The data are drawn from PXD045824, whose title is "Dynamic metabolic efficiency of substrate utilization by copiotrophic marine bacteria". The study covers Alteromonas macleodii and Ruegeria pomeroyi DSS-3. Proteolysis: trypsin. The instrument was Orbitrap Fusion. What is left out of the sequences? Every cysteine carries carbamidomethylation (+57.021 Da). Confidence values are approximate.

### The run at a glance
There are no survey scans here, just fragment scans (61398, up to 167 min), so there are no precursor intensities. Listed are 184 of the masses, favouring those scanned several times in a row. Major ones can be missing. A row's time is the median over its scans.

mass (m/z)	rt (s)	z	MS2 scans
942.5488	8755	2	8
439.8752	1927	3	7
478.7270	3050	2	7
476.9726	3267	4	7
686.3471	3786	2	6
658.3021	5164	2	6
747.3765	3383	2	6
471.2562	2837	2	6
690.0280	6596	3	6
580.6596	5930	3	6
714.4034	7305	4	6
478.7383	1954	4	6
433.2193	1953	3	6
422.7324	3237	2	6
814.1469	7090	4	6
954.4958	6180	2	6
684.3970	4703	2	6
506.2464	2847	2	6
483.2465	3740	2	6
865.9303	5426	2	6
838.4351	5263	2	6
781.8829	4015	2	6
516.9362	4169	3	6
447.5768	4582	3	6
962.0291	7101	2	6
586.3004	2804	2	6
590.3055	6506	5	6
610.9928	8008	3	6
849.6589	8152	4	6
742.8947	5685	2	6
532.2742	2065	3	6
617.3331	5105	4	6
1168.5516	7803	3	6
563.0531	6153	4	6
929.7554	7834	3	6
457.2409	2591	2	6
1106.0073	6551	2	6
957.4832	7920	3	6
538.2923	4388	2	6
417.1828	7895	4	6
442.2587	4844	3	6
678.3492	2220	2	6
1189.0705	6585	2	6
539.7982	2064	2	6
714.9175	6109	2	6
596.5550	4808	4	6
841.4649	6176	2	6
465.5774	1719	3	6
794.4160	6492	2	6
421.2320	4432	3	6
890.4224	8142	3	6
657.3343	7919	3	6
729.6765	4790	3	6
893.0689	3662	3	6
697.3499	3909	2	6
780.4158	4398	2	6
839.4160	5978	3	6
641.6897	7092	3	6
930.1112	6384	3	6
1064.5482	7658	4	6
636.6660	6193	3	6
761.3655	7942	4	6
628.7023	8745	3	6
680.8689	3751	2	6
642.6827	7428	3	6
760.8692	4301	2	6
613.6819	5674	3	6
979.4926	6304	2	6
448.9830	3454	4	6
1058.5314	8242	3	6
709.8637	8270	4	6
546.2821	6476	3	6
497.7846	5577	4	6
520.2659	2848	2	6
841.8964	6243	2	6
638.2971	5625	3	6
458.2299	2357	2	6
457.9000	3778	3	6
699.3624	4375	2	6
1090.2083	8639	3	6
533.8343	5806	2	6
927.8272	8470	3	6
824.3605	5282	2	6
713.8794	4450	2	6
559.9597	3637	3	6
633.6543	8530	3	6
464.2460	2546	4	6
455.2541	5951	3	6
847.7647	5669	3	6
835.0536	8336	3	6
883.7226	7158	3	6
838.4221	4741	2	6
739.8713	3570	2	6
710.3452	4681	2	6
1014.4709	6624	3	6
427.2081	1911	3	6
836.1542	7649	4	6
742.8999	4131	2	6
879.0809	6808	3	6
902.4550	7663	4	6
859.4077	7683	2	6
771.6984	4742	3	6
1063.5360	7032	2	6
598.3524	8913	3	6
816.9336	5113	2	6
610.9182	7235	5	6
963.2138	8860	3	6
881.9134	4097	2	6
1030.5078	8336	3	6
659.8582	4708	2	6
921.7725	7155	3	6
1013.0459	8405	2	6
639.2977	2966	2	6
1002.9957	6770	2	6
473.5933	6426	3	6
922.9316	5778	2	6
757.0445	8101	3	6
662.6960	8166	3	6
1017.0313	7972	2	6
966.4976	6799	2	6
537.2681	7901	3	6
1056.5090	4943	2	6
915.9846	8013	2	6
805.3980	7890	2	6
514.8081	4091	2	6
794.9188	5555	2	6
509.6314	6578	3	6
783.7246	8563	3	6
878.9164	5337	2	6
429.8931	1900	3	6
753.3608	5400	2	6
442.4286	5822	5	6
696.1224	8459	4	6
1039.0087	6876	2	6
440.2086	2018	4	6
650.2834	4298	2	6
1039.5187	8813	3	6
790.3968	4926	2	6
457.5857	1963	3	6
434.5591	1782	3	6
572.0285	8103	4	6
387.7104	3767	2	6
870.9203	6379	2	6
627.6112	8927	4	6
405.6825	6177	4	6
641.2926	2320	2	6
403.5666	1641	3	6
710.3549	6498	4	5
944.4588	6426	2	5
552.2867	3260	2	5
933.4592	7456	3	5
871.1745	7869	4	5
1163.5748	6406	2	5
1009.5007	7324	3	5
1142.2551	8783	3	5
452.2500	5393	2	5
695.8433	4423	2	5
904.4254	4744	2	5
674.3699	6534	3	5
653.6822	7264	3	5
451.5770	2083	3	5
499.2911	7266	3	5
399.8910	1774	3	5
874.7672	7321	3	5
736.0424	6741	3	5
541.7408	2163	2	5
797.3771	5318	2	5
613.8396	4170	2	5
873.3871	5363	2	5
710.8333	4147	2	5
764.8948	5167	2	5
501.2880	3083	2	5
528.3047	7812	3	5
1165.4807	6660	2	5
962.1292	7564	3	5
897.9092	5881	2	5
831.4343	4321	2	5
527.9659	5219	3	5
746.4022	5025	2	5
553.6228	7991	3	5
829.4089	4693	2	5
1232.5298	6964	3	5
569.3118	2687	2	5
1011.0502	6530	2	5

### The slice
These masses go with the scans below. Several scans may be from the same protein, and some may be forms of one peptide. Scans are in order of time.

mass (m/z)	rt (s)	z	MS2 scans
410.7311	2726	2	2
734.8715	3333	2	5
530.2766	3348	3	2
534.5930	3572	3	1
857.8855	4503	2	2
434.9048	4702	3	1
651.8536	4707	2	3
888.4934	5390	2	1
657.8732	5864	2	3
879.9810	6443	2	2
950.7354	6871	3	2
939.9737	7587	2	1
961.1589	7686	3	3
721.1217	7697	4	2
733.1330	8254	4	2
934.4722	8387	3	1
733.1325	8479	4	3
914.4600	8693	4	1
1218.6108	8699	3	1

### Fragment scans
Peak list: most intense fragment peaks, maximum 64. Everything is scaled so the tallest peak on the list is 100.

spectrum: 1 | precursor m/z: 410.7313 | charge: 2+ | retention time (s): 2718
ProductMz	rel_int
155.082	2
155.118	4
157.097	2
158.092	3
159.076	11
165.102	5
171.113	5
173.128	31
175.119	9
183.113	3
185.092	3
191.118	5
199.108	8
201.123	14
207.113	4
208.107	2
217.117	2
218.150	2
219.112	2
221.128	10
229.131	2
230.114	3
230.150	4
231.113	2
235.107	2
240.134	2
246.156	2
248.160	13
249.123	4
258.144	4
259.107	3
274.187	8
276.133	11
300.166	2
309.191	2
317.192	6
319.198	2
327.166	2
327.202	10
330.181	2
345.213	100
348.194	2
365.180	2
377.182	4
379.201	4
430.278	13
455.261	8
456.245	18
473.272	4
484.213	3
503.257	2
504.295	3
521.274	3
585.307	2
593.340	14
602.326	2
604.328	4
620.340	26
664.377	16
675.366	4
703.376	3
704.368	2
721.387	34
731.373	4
Annotated peaks:
y2+	248.160
y3+	345.213
y4+	473.272
y5+	620.340
y6+	721.387
b2+	201.123
b3+	348.194
y2-H2O+	230.150
y3-H2O+	327.202
y4-H2O+	455.261
y4-NH3+	456.245
y5-H2O+	602.326
y6-H2O+	703.376
b2-H2O+	183.113
b3-H2O+	330.181
a2+	173.128
internal PT-CO	171.113
internal PT	199.108
internal TF-CO	221.128
internal TF-H2O	231.113
internal TF	249.123
internal FQ	276.133
internal QPT	327.166
internal TFQ	377.182
Ranking: {"VTFQPTK": "confident"}

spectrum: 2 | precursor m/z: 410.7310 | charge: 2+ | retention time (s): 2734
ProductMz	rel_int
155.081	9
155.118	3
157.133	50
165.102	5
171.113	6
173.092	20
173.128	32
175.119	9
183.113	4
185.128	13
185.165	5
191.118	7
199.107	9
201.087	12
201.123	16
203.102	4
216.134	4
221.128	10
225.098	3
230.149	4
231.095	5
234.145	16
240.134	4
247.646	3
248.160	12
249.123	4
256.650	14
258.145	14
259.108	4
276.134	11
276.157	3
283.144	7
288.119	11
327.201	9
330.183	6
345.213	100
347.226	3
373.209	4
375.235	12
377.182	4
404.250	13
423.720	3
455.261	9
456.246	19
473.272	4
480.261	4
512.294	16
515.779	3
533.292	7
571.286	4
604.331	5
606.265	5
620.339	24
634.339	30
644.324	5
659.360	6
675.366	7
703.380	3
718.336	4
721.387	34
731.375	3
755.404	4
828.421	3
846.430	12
The same precursor as scan 1 and at about the same time. The peaks in common include scan 1's b2+, y2+, y3+, y4+, y5+ and y6+.
Annotated peaks:
y2+	248.160
y3+	345.213
y4+	473.272
y5+	620.339
y6+	721.387
b2+	201.123
y2-H2O+	230.149
y3-H2O+	327.201
y4-H2O+	455.261
y4-NH3+	456.246
y6-H2O+	703.380
b2-H2O+	183.113
b3-H2O+	330.183
a2+	173.128
internal TFQ	377.182
Ranking: {"VTFQPTK": "confident"}
Looks chimeric with: ALTEGLSK (2+, m/z 409.73): b2+ 185.128, y2+ 234.145, y3+ 347.226, y4+ 404.250, y5+ 533.292, y6+ 634.339

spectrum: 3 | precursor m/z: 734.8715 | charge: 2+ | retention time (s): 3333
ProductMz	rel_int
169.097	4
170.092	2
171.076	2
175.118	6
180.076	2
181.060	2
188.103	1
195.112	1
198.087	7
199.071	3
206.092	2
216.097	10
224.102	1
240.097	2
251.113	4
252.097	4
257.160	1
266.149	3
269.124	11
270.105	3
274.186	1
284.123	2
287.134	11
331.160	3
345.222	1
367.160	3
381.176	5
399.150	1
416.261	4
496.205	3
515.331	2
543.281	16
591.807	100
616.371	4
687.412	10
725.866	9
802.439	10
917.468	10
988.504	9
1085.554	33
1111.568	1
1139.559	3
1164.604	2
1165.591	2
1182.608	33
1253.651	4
Annotated peaks:
y1+	175.118
y2+	274.186
y3+	345.222
y4+	416.261
y5+	515.331
y6+	616.371
y7+	687.412
y8+	802.439
y9+	917.468
y10+	988.504
y11+	1085.554
y11++	543.281
y12+	1182.608
y12++	591.807
y13+	1253.651
b2+	216.097
b3+	287.134
y2-NH3+	257.160
y12-H2O+	1164.604
y12-NH3+	1165.591
b2-H2O+	198.087
b2-NH3+	199.071
b3-H2O+	269.124
b3-NH3+	270.105
b4-NH3+	367.160
a2+	188.103
p-H2O++	725.866
internal AP	169.097
internal PP	195.112
internal APP	266.149
internal PAD	284.123
internal PPAD	381.176
internal PADD	399.150
internal PPADD	496.205
Ranking: {"QSAPPADDATVAAVR": "confident"}

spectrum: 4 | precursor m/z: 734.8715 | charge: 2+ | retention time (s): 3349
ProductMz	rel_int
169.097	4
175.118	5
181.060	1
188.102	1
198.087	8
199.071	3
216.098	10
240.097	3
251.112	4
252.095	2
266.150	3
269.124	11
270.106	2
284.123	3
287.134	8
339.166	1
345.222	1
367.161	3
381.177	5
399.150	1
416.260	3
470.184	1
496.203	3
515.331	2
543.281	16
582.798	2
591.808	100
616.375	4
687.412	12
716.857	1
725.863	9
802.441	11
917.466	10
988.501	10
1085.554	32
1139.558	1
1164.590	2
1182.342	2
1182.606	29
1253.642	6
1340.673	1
Same precursor as scan 3 and at about the same time. Recurring here: scan 3's y8+, y9+, y10+, y11+, y11++, y12+, y12++ and y13+.
Annotated peaks:
y1+	175.118
y3+	345.222
y4+	416.260
y5+	515.331
y6+	616.375
y7+	687.412
y8+	802.441
y9+	917.466
y10+	988.501
y11+	1085.554
y11++	543.281
y12+	1182.606
y12++	591.808
y13+	1253.642
y14+	1340.673
b2+	216.098
b3+	287.134
y12-H2O+	1164.590
y12-H2O++	582.798
b2-H2O+	198.087
b2-NH3+	199.071
b3-H2O+	269.124
b3-NH3+	270.106
b4-NH3+	367.161
a2+	188.102
p-H2O++	725.863
internal AP	169.097
internal APP	266.150
internal PAD	284.123
internal PPAD	381.177
internal PADD	399.150
internal PADDA	470.184
internal PPADD	496.203
Ranking: {"QSAPPADDATVAAVR": "confident"}

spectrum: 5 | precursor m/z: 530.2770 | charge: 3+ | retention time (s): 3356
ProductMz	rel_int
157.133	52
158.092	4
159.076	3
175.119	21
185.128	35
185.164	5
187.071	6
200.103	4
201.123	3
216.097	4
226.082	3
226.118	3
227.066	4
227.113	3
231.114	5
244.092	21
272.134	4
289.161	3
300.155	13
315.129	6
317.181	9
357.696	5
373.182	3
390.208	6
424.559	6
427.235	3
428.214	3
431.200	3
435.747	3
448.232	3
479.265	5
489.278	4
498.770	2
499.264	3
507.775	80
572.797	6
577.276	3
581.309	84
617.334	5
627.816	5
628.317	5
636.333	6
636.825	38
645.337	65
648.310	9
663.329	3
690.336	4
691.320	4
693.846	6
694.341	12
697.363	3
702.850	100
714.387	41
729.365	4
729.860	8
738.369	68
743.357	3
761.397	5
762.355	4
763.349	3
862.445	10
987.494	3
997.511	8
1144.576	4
Annotated peaks:
y1+	175.119
y2+	289.161
y3+	390.208
y4+	489.278
y6+	617.334
y7+	714.387
y7++	357.696
y8++	435.747
y9++	479.265
y10++	507.775
y11++	581.309
y12++	645.337
y13++	702.850
y14++	738.369
b2+	185.128
b3+	300.155
b4+	428.214
y1-NH3+	158.092
y2-NH3+	272.134
y3-NH3+	373.182
y7-NH3+	697.363
y8-NH3++	427.235
y10-NH3+	997.511
y10-H2O++	498.770
y10-NH3++	499.264
y11-NH3+	1144.576
y11-NH3++	572.797
y12-H2O++	636.333
y12-NH3++	636.825
y13-H2O++	693.846
y13-NH3++	694.341
y14-H2O++	729.365
y14-NH3++	729.860
a2+	157.133
internal AD-CO	159.076
internal AD	187.071
internal VT	201.123
internal TN	216.097
internal PGA	226.118
internal DQ	244.092
internal ADQ	315.129
internal FGSR	448.232
Ranking: {"LADQFGSRPGAVTNR": "confident"}

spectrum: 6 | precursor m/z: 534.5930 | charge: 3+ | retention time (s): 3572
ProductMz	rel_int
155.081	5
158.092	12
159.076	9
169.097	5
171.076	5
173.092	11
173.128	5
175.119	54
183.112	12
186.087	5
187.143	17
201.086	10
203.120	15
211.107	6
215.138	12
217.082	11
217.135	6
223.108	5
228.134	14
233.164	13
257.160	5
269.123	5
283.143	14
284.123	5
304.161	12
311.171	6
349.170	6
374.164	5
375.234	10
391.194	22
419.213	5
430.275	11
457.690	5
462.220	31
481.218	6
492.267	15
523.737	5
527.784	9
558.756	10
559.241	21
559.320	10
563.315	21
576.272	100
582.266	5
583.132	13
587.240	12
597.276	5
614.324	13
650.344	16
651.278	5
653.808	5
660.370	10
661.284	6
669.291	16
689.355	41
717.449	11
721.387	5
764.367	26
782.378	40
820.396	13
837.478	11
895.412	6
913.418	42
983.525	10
Annotated peaks:
y1+	175.119
y2+	304.161
y3+	391.194
y5+	576.272
y6+	689.355
y7+	820.396
b6+	481.218
b7+	582.266
b8+	669.291
b9+	782.378
b10+	913.418
y1-NH3+	158.092
y3-NH3+	374.164
y4-NH3++	223.108
y5-NH3+	559.241
b8-H2O+	651.278
b9-H2O+	764.367
b10-H2O+	895.412
internal AS	159.076
internal NA	186.087
internal SE	217.082
internal IN	228.134
Ranking: {"SGAGAHTSLMINASER": "confident"}

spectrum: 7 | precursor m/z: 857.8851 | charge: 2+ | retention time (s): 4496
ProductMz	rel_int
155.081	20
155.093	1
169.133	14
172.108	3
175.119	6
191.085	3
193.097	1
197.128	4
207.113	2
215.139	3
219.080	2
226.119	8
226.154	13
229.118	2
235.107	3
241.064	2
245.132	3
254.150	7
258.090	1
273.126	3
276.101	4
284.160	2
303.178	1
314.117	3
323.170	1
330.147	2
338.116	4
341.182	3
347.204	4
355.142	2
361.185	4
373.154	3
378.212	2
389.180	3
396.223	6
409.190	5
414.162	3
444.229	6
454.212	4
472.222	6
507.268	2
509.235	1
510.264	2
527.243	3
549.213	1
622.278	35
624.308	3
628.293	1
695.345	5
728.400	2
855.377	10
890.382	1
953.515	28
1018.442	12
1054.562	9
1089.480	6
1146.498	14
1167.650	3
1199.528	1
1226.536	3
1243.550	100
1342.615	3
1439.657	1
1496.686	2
Annotated peaks:
y1+	175.119
y3+	347.204
y4+	510.264
y5+	624.308
y6+	695.345
y7+	855.377
y8+	1018.442
y9+	1089.480
y10+	1146.498
y11+	1243.550
y11++	622.278
y12+	1342.615
y13+	1439.657
y14+	1496.686
b2+	219.080
b3+	276.101
b4+	373.154
b5+	472.222
y11-NH3+	1226.536
b3-H2O+	258.090
b4-H2O+	355.142
b5-H2O+	454.212
a2+	191.085
a5+	444.229
internal GP	155.081
internal PV-CO	169.133
internal PV	197.128
internal AY-CO	207.113
internal PGA	226.119
internal AY	235.107
internal GPV	254.150
internal PGAY	389.180
internal PGAYC	549.213
Ranking: {"SMGPVPGAYCANYTAR": "confident"}

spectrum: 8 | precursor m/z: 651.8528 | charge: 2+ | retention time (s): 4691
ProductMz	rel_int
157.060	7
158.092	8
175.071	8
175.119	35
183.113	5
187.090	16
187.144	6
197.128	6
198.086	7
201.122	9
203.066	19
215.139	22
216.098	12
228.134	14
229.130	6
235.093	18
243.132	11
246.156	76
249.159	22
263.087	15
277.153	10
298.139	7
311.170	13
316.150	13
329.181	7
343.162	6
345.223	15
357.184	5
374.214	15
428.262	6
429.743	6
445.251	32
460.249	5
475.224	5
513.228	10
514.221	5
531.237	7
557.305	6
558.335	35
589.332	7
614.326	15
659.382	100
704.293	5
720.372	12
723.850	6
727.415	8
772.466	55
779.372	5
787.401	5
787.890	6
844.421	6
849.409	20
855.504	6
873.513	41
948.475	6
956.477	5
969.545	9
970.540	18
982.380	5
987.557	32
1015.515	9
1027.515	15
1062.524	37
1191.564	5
Annotated peaks:
y1+	175.119
y2+	246.156
y3+	374.214
y4+	445.251
y5+	558.335
y6+	659.382
y7+	772.466
y8+	873.513
y9+	987.557
b2+	203.066
b3+	316.150
b5+	531.237
y1-NH3+	158.092
y2-NH3+	229.130
y3-NH3+	357.184
y8-H2O+	855.504
y9-H2O+	969.545
b3-H2O+	298.139
b5-H2O+	513.228
a2+	175.071
internal TL-CO	187.144
internal TL-H2O	197.128
internal NT-H2O	198.086
internal TL	215.139
internal NT	216.098
internal LN	228.134
internal LNT-H2O	311.170
internal LNT	329.181
internal DLN	343.162
Ranking: {"SDLNTLTLAQAR": "confident"}

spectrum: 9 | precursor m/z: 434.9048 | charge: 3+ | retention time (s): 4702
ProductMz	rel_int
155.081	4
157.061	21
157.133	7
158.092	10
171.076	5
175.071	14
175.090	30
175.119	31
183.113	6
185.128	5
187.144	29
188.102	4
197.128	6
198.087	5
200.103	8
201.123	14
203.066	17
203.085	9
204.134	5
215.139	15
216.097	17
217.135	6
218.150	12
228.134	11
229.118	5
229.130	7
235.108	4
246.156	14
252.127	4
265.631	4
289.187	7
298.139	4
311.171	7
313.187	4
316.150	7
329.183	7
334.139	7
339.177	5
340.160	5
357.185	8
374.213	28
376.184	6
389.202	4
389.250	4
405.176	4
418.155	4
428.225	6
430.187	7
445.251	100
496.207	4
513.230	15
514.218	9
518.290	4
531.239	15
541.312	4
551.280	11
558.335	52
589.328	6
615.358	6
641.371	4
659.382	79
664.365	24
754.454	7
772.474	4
The same neutral mass as scan 8, in a different charge state and at about the same time. Recurring here: scan 8's b3+, b5+, y1+, y2+, y3+, y4+, y5+ and y6+.
Annotated peaks:
y1+	175.119
y2+	246.156
y3+	374.213
y4+	445.251
y5+	558.335
y6+	659.382
b2+	203.066
b3+	316.150
b5+	531.239
y1-NH3+	158.092
y2-NH3+	229.130
y3-NH3+	357.185
y4-NH3+	428.225
y5-NH3+	541.312
y6-H2O+	641.371
y7-H2O+	754.454
b3-H2O+	298.139
b5-H2O+	513.230
b5-NH3+	514.218
a2+	175.071
internal LA-CO	157.133
internal LA	185.128
internal TL-CO	187.144
internal NT-CO	188.102
internal TL-H2O	197.128
internal NT-H2O	198.087
internal AQ	200.103
internal DL-CO	201.123
internal TL	215.139
internal NT	216.097
internal LN	228.134
internal DL	229.118
internal LNT-H2O	311.171
internal LAQ	313.187
internal LNT	329.183
Ranking: {"SDLNTLTLAQAR": "confident"}

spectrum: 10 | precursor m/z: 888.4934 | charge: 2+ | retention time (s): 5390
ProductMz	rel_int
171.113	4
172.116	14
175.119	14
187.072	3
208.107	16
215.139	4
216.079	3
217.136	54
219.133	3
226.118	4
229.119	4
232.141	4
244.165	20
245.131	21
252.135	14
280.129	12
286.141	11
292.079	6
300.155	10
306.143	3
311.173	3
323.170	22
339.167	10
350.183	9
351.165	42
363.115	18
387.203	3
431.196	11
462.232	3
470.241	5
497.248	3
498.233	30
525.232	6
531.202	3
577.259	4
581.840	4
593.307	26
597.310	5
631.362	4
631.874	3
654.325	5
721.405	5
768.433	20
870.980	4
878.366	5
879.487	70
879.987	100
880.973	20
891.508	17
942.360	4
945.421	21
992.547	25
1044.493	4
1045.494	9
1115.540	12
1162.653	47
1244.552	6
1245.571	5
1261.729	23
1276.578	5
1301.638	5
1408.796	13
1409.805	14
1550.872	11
Annotated peaks:
y1+	175.119
y2+	232.141
y5+	593.307
y6+	721.405
y8+	891.508
y9+	992.547
y11+	1162.653
y11++	581.840
y12+	1261.729
y12++	631.362
y13+	1408.796
y15+	1550.872
b2+	226.118
b2-H2O+	208.107
b3-NH3+	280.129
b4-H2O+	350.183
b4-NH3+	351.165
b5-H2O+	497.248
b5-NH3+	498.233
b6-NH3+	597.310
b7-NH3+	654.325
b13-H2O++	631.874
p-H2O++	879.487
p-NH3++	879.987
internal GI	171.113
internal IT	215.139
internal PAAF	387.203
y13+ iso1	1409.805
Ranking: {"QPAAFVGITGIKPTYGR": "confident"}
Looks chimeric with: CMAISVAVPVGDDTADR (2+, m/z 888.91): b2+ 292.079, b3+ 363.115, y4+ 462.232, y5+ 577.259, y10+ 1044.493, y11+ 1115.540, y13+ 1301.638

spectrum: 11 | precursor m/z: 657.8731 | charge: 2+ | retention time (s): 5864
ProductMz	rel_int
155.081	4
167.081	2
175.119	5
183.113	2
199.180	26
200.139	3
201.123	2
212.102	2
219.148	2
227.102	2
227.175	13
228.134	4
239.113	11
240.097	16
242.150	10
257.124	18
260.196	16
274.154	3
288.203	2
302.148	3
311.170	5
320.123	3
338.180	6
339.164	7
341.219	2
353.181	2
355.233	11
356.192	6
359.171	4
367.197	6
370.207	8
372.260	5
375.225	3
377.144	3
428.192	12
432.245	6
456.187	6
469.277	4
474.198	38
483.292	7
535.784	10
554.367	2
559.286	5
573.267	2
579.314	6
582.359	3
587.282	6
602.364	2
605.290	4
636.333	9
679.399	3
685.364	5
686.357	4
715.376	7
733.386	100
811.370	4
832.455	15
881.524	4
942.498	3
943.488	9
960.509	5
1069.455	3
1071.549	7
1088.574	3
Annotated peaks:
y2+	260.196
y3+	375.225
y4+	432.245
y5+	579.314
y6+	636.333
y7+	733.386
y7++	367.197
y8+	832.455
y9+	960.509
y10+	1088.574
b2+	227.175
b3+	355.233
b4+	483.292
b5+	582.359
y7-H2O+	715.376
y9-H2O+	942.498
y9-NH3+	943.488
y10-NH3+	1071.549
y10-H2O++	535.784
a2+	199.180
a5+	554.367
internal PG	155.081
internal QV-CO	200.139
internal QV	228.134
internal LQ	242.150
internal QQ	257.124
internal PGF	302.148
internal FGD	320.123
internal QQV	356.192
internal PGFG	359.171
internal LQQ	370.207
internal GFGD	377.144
internal LQQV	469.277
internal PGFGD	474.198
internal PGFGDI	587.282
Ranking: {"LLQQVPGFGDIK": "confident"}

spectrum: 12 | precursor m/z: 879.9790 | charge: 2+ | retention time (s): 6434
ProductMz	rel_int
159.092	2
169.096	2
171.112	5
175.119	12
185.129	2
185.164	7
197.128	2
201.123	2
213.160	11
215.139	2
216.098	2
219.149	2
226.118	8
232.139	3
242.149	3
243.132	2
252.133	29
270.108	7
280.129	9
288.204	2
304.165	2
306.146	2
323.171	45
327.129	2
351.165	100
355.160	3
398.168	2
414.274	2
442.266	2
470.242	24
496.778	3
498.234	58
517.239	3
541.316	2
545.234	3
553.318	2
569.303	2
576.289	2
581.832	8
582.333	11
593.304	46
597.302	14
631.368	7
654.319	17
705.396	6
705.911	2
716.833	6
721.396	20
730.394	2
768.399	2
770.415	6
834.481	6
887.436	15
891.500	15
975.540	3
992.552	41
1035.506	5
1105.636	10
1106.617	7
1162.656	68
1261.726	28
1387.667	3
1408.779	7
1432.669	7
Against scan 10, the neutral mass is about 17.03 Da lighter. Recurring here: that scan's y6+, y8+, y9+, y11+, y11++, y12+, y12++ and y13+.
Annotated peaks:
y1+	175.119
y2+	232.139
y5+	593.304
y6+	721.396
y7+	834.481
y8+	891.500
y9+	992.552
y9++	496.778
y10+	1105.636
y10++	553.318
y11+	1162.656
y11++	581.832
y12+	1261.726
y12++	631.368
y13+	1408.779
b3+	280.129
b4+	351.165
b5+	498.234
b6+	597.302
b7+	654.319
a3+	252.133
a4+	323.171
a5+	470.242
a6+	569.303
internal PA	169.096
internal GI	171.112
internal IT-H2O	197.128
internal IT	215.139
internal FVG	304.165
y11++ iso1	582.333
Ranking: {"[Gln->pyro-Glu]-QPAAFVGITGIKPTYGR": "confident"}

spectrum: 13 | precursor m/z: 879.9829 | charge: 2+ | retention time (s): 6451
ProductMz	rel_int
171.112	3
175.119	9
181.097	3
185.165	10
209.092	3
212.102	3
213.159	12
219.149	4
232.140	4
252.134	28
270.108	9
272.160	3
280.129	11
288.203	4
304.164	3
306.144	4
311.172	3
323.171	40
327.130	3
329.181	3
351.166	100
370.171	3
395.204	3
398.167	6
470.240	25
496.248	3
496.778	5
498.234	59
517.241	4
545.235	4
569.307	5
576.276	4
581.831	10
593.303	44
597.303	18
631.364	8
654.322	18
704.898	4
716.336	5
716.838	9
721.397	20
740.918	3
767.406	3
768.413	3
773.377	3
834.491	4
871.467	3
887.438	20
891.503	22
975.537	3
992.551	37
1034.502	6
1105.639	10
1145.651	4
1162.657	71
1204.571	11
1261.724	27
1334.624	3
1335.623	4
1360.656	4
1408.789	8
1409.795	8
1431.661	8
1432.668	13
The same precursor as scan 12 and at about the same time. The peaks in common include scan 12's y9+, y9++, y10+, y11+, y11++, y12+, y12++ and y13+.
Annotated peaks:
y1+	175.119
y2+	232.140
y3+	395.204
y4+	496.248
y5+	593.303
y6+	721.397
y8+	891.503
y9+	992.551
y9++	496.778
y10+	1105.639
y11+	1162.657
y11++	581.831
y12+	1261.724
y12++	631.364
y13+	1408.789
y13++	704.898
b2+	209.092
b3+	280.129
b4+	351.166
b5+	498.234
b6+	597.303
b7+	654.322
b8+	767.406
y5-NH3+	576.276
a2+	181.097
a3+	252.134
a4+	323.171
a5+	470.240
a6+	569.307
p-NH3++	871.467
internal GI	171.112
internal GIT	272.160
internal FVG	304.164
internal GITG	329.181
y13+ iso1	1409.795
Ranking: {"[Gln->pyro-Glu]-QPAAFVGITGIKPTYGR": "confident"}

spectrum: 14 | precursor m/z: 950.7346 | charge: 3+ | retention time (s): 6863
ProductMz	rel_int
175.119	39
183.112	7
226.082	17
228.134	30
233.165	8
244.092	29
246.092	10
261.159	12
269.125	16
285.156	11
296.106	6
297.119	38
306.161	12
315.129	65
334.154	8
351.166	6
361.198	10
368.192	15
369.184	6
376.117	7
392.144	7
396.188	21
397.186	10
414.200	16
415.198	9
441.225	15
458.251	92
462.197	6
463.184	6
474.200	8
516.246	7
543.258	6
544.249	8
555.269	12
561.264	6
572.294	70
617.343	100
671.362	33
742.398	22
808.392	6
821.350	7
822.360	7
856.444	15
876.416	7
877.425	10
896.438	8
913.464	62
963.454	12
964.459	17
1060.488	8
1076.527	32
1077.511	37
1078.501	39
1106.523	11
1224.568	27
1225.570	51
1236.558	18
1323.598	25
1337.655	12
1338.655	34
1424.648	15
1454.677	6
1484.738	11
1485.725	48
Annotated peaks:
y1+	175.119
y2+	361.198
y3+	458.251
y4+	572.294
y5+	671.362
y6+	742.398
y7+	856.444
y8+	913.464
y9+	1076.527
y10+	1236.558
y11+	1323.598
y12+	1424.648
b2+	228.134
b4+	474.200
b7+	821.350
y3-NH3+	441.225
y4-NH3+	555.269
y8-NH3+	896.438
internal NAV	285.156
internal MDE	376.117
internal DEF	392.144
internal DEFA	463.184
b7+ iso1	822.360
Ranking: {"LNMDEFAMGSSNETSCYGNAVNPWR": "confident"}
Looks chimeric with: ENAVFLFNSSGDPTLMR (2+, m/z 949.46): b2+ 244.092, y2+ 306.161, b3+ 315.129, b4+ 414.200, b5+ 561.264, y5+ 617.343, y9+ 963.454, y11+ 1224.568, y12+ 1337.655

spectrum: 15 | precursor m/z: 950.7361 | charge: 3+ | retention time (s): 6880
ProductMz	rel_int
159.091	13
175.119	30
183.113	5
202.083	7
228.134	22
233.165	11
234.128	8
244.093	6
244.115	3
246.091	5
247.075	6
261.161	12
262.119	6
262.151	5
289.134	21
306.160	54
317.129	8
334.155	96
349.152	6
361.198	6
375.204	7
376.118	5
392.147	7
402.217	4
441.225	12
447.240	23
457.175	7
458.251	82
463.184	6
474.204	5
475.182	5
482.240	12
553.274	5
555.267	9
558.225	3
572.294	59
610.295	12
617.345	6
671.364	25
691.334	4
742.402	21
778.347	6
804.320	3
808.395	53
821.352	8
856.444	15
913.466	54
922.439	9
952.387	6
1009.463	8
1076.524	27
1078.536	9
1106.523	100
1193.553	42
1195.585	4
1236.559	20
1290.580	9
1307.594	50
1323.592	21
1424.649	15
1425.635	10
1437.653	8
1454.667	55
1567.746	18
The same precursor as scan 14 and at about the same time. Shared peaks include that scan's y5+, y6+, y7+, y8+, y9+, y10+, y11+ and y12+.
Annotated peaks:
y1+	175.119
y2+	361.198
y3+	458.251
y4+	572.294
y5+	671.364
y6+	742.402
y7+	856.444
y8+	913.466
y9+	1076.524
y10+	1236.559
y11+	1323.592
y12+	1424.649
b2+	228.134
b4+	474.204
b7+	821.352
b8+	952.387
y3-NH3+	441.225
y4-NH3+	555.267
b4-NH3+	457.175
b7-NH3+	804.320
internal MDE	376.118
internal DEF	392.147
internal DEFA	463.184
immonium W	159.091
Ranking: {"LNMDEFAMGSSNETSCYGNAVNPWR": "confident"}
Looks chimeric with: WFIFNSPSNPTGAGYSR (2+, m/z 950.95): y2+ 262.151, b2+ 334.155, b3+ 447.240, y4+ 482.240, y5+ 553.274, y6+ 610.295, y8+ 808.395, y9+ 922.439, y11+ 1106.523, y12+ 1193.553, y13+ 1307.594, y14+ 1454.667, y15+ 1567.746

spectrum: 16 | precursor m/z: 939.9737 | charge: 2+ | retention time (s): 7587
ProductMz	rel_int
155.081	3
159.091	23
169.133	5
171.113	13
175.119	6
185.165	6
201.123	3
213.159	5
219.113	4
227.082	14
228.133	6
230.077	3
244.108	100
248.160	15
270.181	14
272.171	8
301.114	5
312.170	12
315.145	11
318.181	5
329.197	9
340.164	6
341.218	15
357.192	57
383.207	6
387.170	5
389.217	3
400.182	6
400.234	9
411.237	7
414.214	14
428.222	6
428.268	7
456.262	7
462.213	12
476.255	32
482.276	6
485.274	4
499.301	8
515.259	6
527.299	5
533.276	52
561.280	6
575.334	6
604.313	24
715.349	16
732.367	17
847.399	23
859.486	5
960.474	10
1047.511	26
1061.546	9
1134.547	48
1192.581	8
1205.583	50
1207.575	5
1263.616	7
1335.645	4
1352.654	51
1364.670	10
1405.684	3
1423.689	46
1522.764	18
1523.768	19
Annotated peaks:
y2+	248.160
y4+	476.255
y5+	533.276
y6+	604.313
y7+	732.367
y8+	847.399
y9+	960.474
y10+	1047.511
y11+	1134.547
y12+	1205.583
y13+	1352.654
y14+	1423.689
y15+	1522.764
b2+	244.108
b3+	357.192
b4+	456.262
b5+	527.299
y7-NH3+	715.349
y14-H2O+	1405.684
a3+	329.197
a4+	428.268
a5+	499.301
internal GP	155.081
internal GI	171.113
internal IV-CO	185.165
internal SL	201.123
internal IV	213.159
internal AF	219.113
internal GIV	270.181
internal VAF	318.181
internal GIVA	341.218
internal GPMT	387.170
internal VAFA	389.217
immonium W	159.091
y15+ iso1	1523.768
Ranking: {"WGIVAFASSLDQAGPMTK": "confident"}

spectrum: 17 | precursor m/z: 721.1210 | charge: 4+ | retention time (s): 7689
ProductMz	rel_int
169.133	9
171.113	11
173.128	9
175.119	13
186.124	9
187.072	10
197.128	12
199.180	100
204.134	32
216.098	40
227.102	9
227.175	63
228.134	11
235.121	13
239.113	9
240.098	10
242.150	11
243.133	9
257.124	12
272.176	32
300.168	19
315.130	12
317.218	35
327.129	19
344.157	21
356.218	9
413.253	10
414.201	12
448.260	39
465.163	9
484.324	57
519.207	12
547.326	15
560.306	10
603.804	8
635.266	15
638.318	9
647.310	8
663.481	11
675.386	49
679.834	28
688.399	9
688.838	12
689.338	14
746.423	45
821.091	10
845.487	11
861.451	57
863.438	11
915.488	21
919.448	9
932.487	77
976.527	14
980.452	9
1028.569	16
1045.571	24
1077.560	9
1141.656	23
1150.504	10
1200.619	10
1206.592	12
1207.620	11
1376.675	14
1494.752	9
Annotated peaks:
y2+	204.134
y3+	317.218
y4+	448.260
y5+	547.326
y7+	675.386
y8+	746.423
y9+	861.451
y10+	932.487
y11+	1045.571
b2+	227.175
b3+	356.218
b5+	560.306
b6+	688.399
b9+	1077.560
b10+	1206.592
b10++	603.804
y2-H2O+	186.124
b11-H2O++	638.318
b12-H2O+	1376.675
b12-H2O++	688.838
b12-NH3++	689.338
a2+	199.180
internal AV	171.113
internal EG	187.072
internal SQ	216.098
internal PE	227.102
internal GAV	228.134
internal QL	242.150
internal LE	243.133
internal QQ	257.124
internal ADAG	315.130
internal SQQ	344.157
internal PEYE	519.207
Ranking: {"ILEGFKPEYESTVSQQLADAGAVMLGK": "confident"}

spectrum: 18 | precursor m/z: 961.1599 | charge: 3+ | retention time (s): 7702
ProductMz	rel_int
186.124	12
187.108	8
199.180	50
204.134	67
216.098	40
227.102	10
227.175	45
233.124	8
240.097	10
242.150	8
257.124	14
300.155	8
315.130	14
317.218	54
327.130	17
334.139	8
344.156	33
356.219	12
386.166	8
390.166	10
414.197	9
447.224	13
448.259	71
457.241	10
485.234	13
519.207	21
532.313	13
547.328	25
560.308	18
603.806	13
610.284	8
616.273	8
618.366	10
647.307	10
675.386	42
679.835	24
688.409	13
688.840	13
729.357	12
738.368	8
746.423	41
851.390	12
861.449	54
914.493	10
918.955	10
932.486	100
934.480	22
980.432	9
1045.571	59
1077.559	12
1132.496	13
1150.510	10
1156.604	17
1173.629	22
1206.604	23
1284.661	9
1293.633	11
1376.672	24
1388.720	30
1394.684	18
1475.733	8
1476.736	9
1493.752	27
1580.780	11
The same neutral mass as scan 17, at another charge and at about the same time. The peaks in common include scan 17's y3+, y4+, y5+, y7+, y8+, y9+, y10+ and y11+.
Annotated peaks:
y2+	204.134
y3+	317.218
y4+	448.259
y5+	547.328
y6+	618.366
y7+	675.386
y8+	746.423
y9+	861.449
y10+	932.486
y11+	1045.571
y12+	1173.629
y14+	1388.720
b2+	227.175
b3+	356.219
b5+	560.308
b6+	688.409
b8+	914.493
b9+	1077.559
b10+	1206.604
b10++	603.806
b11+	1293.633
b12+	1394.684
b13+	1493.752
b14+	1580.780
b16++	918.955
y2-H2O+	186.124
y2-NH3+	187.108
y12-NH3+	1156.604
y13-NH3+	1284.661
b12-H2O+	1376.672
b12-H2O++	688.840
b13-H2O+	1475.733
b13-NH3+	1476.736
b13-H2O++	738.368
a2+	199.180
a5+	532.313
internal SQ	216.098
internal PE	227.102
internal QL	242.150
internal QQ	257.124
internal LEG	300.155
internal ADAG	315.130
internal EGF	334.139
internal SQQ	344.156
internal PEY	390.166
internal LEGF	447.224
internal SQQL	457.241
internal PEYE	519.207
Ranking: {"ILEGFKPEYESTVSQQLADAGAVMLGK": "confident"}

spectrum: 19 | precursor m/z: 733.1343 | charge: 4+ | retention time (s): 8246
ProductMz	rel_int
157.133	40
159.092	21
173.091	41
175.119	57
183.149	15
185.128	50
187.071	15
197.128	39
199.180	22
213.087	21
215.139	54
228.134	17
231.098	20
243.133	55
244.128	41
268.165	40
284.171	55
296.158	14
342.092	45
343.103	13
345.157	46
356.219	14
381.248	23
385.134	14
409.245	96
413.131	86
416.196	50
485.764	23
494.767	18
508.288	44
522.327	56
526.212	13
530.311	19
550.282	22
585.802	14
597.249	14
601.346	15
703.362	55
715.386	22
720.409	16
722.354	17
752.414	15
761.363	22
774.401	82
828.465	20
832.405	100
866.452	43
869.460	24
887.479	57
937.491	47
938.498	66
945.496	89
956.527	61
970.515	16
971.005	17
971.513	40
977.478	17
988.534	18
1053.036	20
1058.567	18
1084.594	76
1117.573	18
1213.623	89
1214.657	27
Annotated peaks:
y2+	284.171
y4+	530.311
y5+	601.346
y6+	715.386
y7+	828.465
y9+	956.527
y11+	1084.594
y12+	1213.623
y19++	971.513
b7+	703.362
b8+	774.401
b9+	887.479
b10+	988.534
b10++	494.767
b11+	1117.573
b9-H2O+	869.460
b10-H2O+	970.515
b10-H2O++	485.764
b11-H2O++	550.282
b12-H2O++	585.802
b14-H2O++	722.354
internal ACL	345.157
internal ACLA	416.196
Ranking: {"KGETTSVALTEACLAAIEGAGALNAFVHK": "fairly confident"}

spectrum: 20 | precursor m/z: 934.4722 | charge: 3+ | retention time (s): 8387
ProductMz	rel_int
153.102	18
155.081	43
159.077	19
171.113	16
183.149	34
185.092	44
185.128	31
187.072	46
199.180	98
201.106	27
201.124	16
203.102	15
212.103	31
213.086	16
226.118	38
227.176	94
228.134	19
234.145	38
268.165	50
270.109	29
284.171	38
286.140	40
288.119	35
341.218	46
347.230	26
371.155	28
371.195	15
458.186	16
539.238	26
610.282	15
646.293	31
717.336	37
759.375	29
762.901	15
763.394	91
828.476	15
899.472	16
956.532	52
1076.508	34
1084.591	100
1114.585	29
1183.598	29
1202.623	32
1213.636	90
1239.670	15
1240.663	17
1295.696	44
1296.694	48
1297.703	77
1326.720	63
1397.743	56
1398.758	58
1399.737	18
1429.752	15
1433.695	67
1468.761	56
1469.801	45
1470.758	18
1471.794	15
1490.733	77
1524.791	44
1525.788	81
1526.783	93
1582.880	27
Against scan 19, this peptide measures about 128.11 Da lighter. Recurring here: that scan's y2+, y7+, y9+, y11+ and y12+. Shifted by that mass: scan 19's b8+ to 646.293 (b7+ here).
Annotated peaks:
y2+	284.171
y7+	828.476
y9+	956.532
y11+	1084.591
y12+	1213.636
y13+	1326.720
y14+	1397.743
b2+	187.072
b3+	288.119
b7+	646.293
b3-H2O+	270.109
b4-H2O+	371.155
b5-H2O+	458.186
a2+	159.077
internal AIEG	371.195
y14+ iso1	1398.758
Ranking: {"GETTSVALTEACLAAIEGAGALNAFVHK": "fairly confident"}

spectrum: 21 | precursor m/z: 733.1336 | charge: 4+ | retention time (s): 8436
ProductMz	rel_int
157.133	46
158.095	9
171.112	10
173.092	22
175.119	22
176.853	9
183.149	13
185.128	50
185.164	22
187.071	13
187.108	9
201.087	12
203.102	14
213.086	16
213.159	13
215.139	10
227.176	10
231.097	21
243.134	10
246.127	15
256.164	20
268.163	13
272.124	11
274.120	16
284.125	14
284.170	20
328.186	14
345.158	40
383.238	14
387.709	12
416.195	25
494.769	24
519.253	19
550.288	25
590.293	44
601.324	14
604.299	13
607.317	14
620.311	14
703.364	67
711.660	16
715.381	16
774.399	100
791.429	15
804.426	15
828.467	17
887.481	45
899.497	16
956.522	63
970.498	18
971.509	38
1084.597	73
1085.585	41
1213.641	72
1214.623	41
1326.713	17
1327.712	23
Same precursor as scan 19, but 3 min later. The peaks in common include that scan's b10++, y2+, y6+, y7+, y9+, y11+, y12+ and y19++.
Annotated peaks:
y2+	284.170
y3+	383.238
y6+	715.381
y7+	828.467
y8+	899.497
y9+	956.522
y11+	1084.597
y12+	1213.641
y12++	607.317
y13+	1326.713
y16++	791.429
y19++	971.509
b6+	604.299
b7+	703.364
b8+	774.399
b8++	387.709
b9+	887.481
b10++	494.769
b11-H2O++	550.288
internal AL-CO	157.133
internal VA	171.112
internal EA-CO	173.092
internal AL	185.128
internal GE	187.071
internal SV	187.108
internal EA	201.087
internal TT	203.102
internal ET-H2O	213.086
internal LT	215.139
internal ET	231.097
internal IE	243.134
internal CL-CO	246.127
internal LAA	256.164
internal CL	274.120
internal ACL	345.158
internal ACLA	416.195
y13+ iso1	1327.712
Ranking: {"KGETTSVALTEACLAAIEGAGALNAFVHK": "confident"}

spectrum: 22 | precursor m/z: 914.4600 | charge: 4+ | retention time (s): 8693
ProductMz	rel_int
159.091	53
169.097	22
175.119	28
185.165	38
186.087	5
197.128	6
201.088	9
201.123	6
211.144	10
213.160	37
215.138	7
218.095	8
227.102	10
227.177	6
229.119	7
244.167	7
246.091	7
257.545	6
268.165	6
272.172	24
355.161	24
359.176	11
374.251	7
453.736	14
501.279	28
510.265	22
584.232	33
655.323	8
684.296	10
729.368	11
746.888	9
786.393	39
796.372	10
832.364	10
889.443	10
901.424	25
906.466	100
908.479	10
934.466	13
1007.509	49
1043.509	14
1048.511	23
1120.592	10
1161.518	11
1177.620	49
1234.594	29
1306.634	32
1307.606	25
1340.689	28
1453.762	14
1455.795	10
Annotated peaks:
y1+	175.119
y4+	510.265
y8+	906.466
y8++	453.736
y9+	1007.509
y10+	1120.592
y11+	1177.620
y12+	1340.689
y13+	1453.762
b2+	213.160
b9+	934.466
y8-NH3+	889.443
a2+	185.165
internal PA	169.097
internal VP	197.128
internal DI-CO	201.123
internal IT	215.138
internal PE	227.102
internal DI	229.119
internal PAV	268.165
internal PEQ	355.161
internal PEQND	584.232
immonium W	159.091
Ranking: {"VIFDPAGSFWADIVPEQNDVLYGITPAVETAYR isolated at M+1": "fairly confident"}

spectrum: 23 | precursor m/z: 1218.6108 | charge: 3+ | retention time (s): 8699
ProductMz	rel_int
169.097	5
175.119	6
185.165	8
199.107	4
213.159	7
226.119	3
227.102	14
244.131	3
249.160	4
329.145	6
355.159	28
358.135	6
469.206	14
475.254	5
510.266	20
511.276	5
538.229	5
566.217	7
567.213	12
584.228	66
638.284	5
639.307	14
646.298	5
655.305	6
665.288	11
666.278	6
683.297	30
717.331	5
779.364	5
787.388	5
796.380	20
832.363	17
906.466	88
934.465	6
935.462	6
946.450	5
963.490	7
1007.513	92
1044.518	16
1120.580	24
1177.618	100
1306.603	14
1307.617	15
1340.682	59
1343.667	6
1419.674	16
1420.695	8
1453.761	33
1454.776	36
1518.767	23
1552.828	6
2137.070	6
Annotated peaks:
y1+	175.119
y4+	510.266
y5+	639.307
y8+	906.466
y9+	1007.513
y11+	1177.618
y12+	1340.682
y13+	1453.761
y14+	1552.828
b2+	213.159
b4+	475.254
b9+	934.465
b12+	1306.603
b14+	1518.767
a2+	185.165
internal PA	169.097
internal TP	199.107
internal PAG	226.119
internal PE	227.102
internal NDV	329.145
internal PEQ	355.159
internal QND	358.135
internal PEQN	469.206
internal PEQND	584.228
internal PAGSFW	646.298
internal PEQNDV	683.297
b9+ iso1	935.462
b12+ iso1	1307.617
y13+ iso1	1454.776
Ranking: {"VIFDPAGSFWADIVPEQNDVLYGITPAVETAYR": "confident"}

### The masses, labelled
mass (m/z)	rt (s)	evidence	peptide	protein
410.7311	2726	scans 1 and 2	VTFQPTK	Lipoprotein, putative (Q5LX94)
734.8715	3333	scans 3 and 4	QSAPPADDATVAAVR	Lipoprotein, putative (Q5LX94)
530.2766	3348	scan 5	LADQFGSRPGAVTNR	Lipoprotein, putative (Q5LX94)
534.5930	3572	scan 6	SGAGAHTSLMINASER	Lipoprotein, putative (Q5LX94)
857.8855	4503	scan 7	SMGPVPGAYCANYTAR	Lipoprotein, putative (Q5LX94)
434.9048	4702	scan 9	SDLNTLTLAQAR	gatA
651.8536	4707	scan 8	SDLNTLTLAQAR	gatA
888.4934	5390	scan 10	QPAAFVGITGIKPTYGR	gatA
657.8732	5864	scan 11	LLQQVPGFGDIK	Lipoprotein, putative (Q5LX94)
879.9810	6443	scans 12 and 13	[Gln->pyro-Glu]-QPAAFVGITGIKPTYGR	gatA
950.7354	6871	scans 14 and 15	LNMDEFAMGSSNETSCYGNAVNPWR	gatA
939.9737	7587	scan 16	WGIVAFASSLDQAGPMTK	gatA
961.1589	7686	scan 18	ILEGFKPEYESTVSQQLADAGAVMLGK	gatA
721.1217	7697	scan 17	ILEGFKPEYESTVSQQLADAGAVMLGK	gatA
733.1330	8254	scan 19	KGETTSVALTEACLAAIEGAGALNAFVHK	gatA
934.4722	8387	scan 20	GETTSVALTEACLAAIEGAGALNAFVHK	gatA
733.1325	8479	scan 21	KGETTSVALTEACLAAIEGAGALNAFVHK	gatA
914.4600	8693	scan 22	VIFDPAGSFWADIVPEQNDVLYGITPAVETAYR isolated at M+1	Lipoprotein, putative (Q5LX94)
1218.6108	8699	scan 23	VIFDPAGSFWADIVPEQNDVLYGITPAVETAYR	Lipoprotein, putative (Q5LX94)

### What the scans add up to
- Scans 1, 2, 3, 4, 5, 6, 7, 11, 22 and 23: 7 peptides of Lipoprotein, putative (SPO0304, Q5LX94). These scans cover residues 20-34, 53-101 and 132-181 of its 205 residues.
- Scans 8, 9, 10, 12, 13, 14, 15, 16, 17, 18, 19, 20 and 21: 7 peptides of Glutamyl-tRNA(Gln) amidotransferase subunit A (gatA, Q5LP80). These scans cover residues 2-13, 18-46, 95-146, 186-202 and 206-223 of its 496 residues.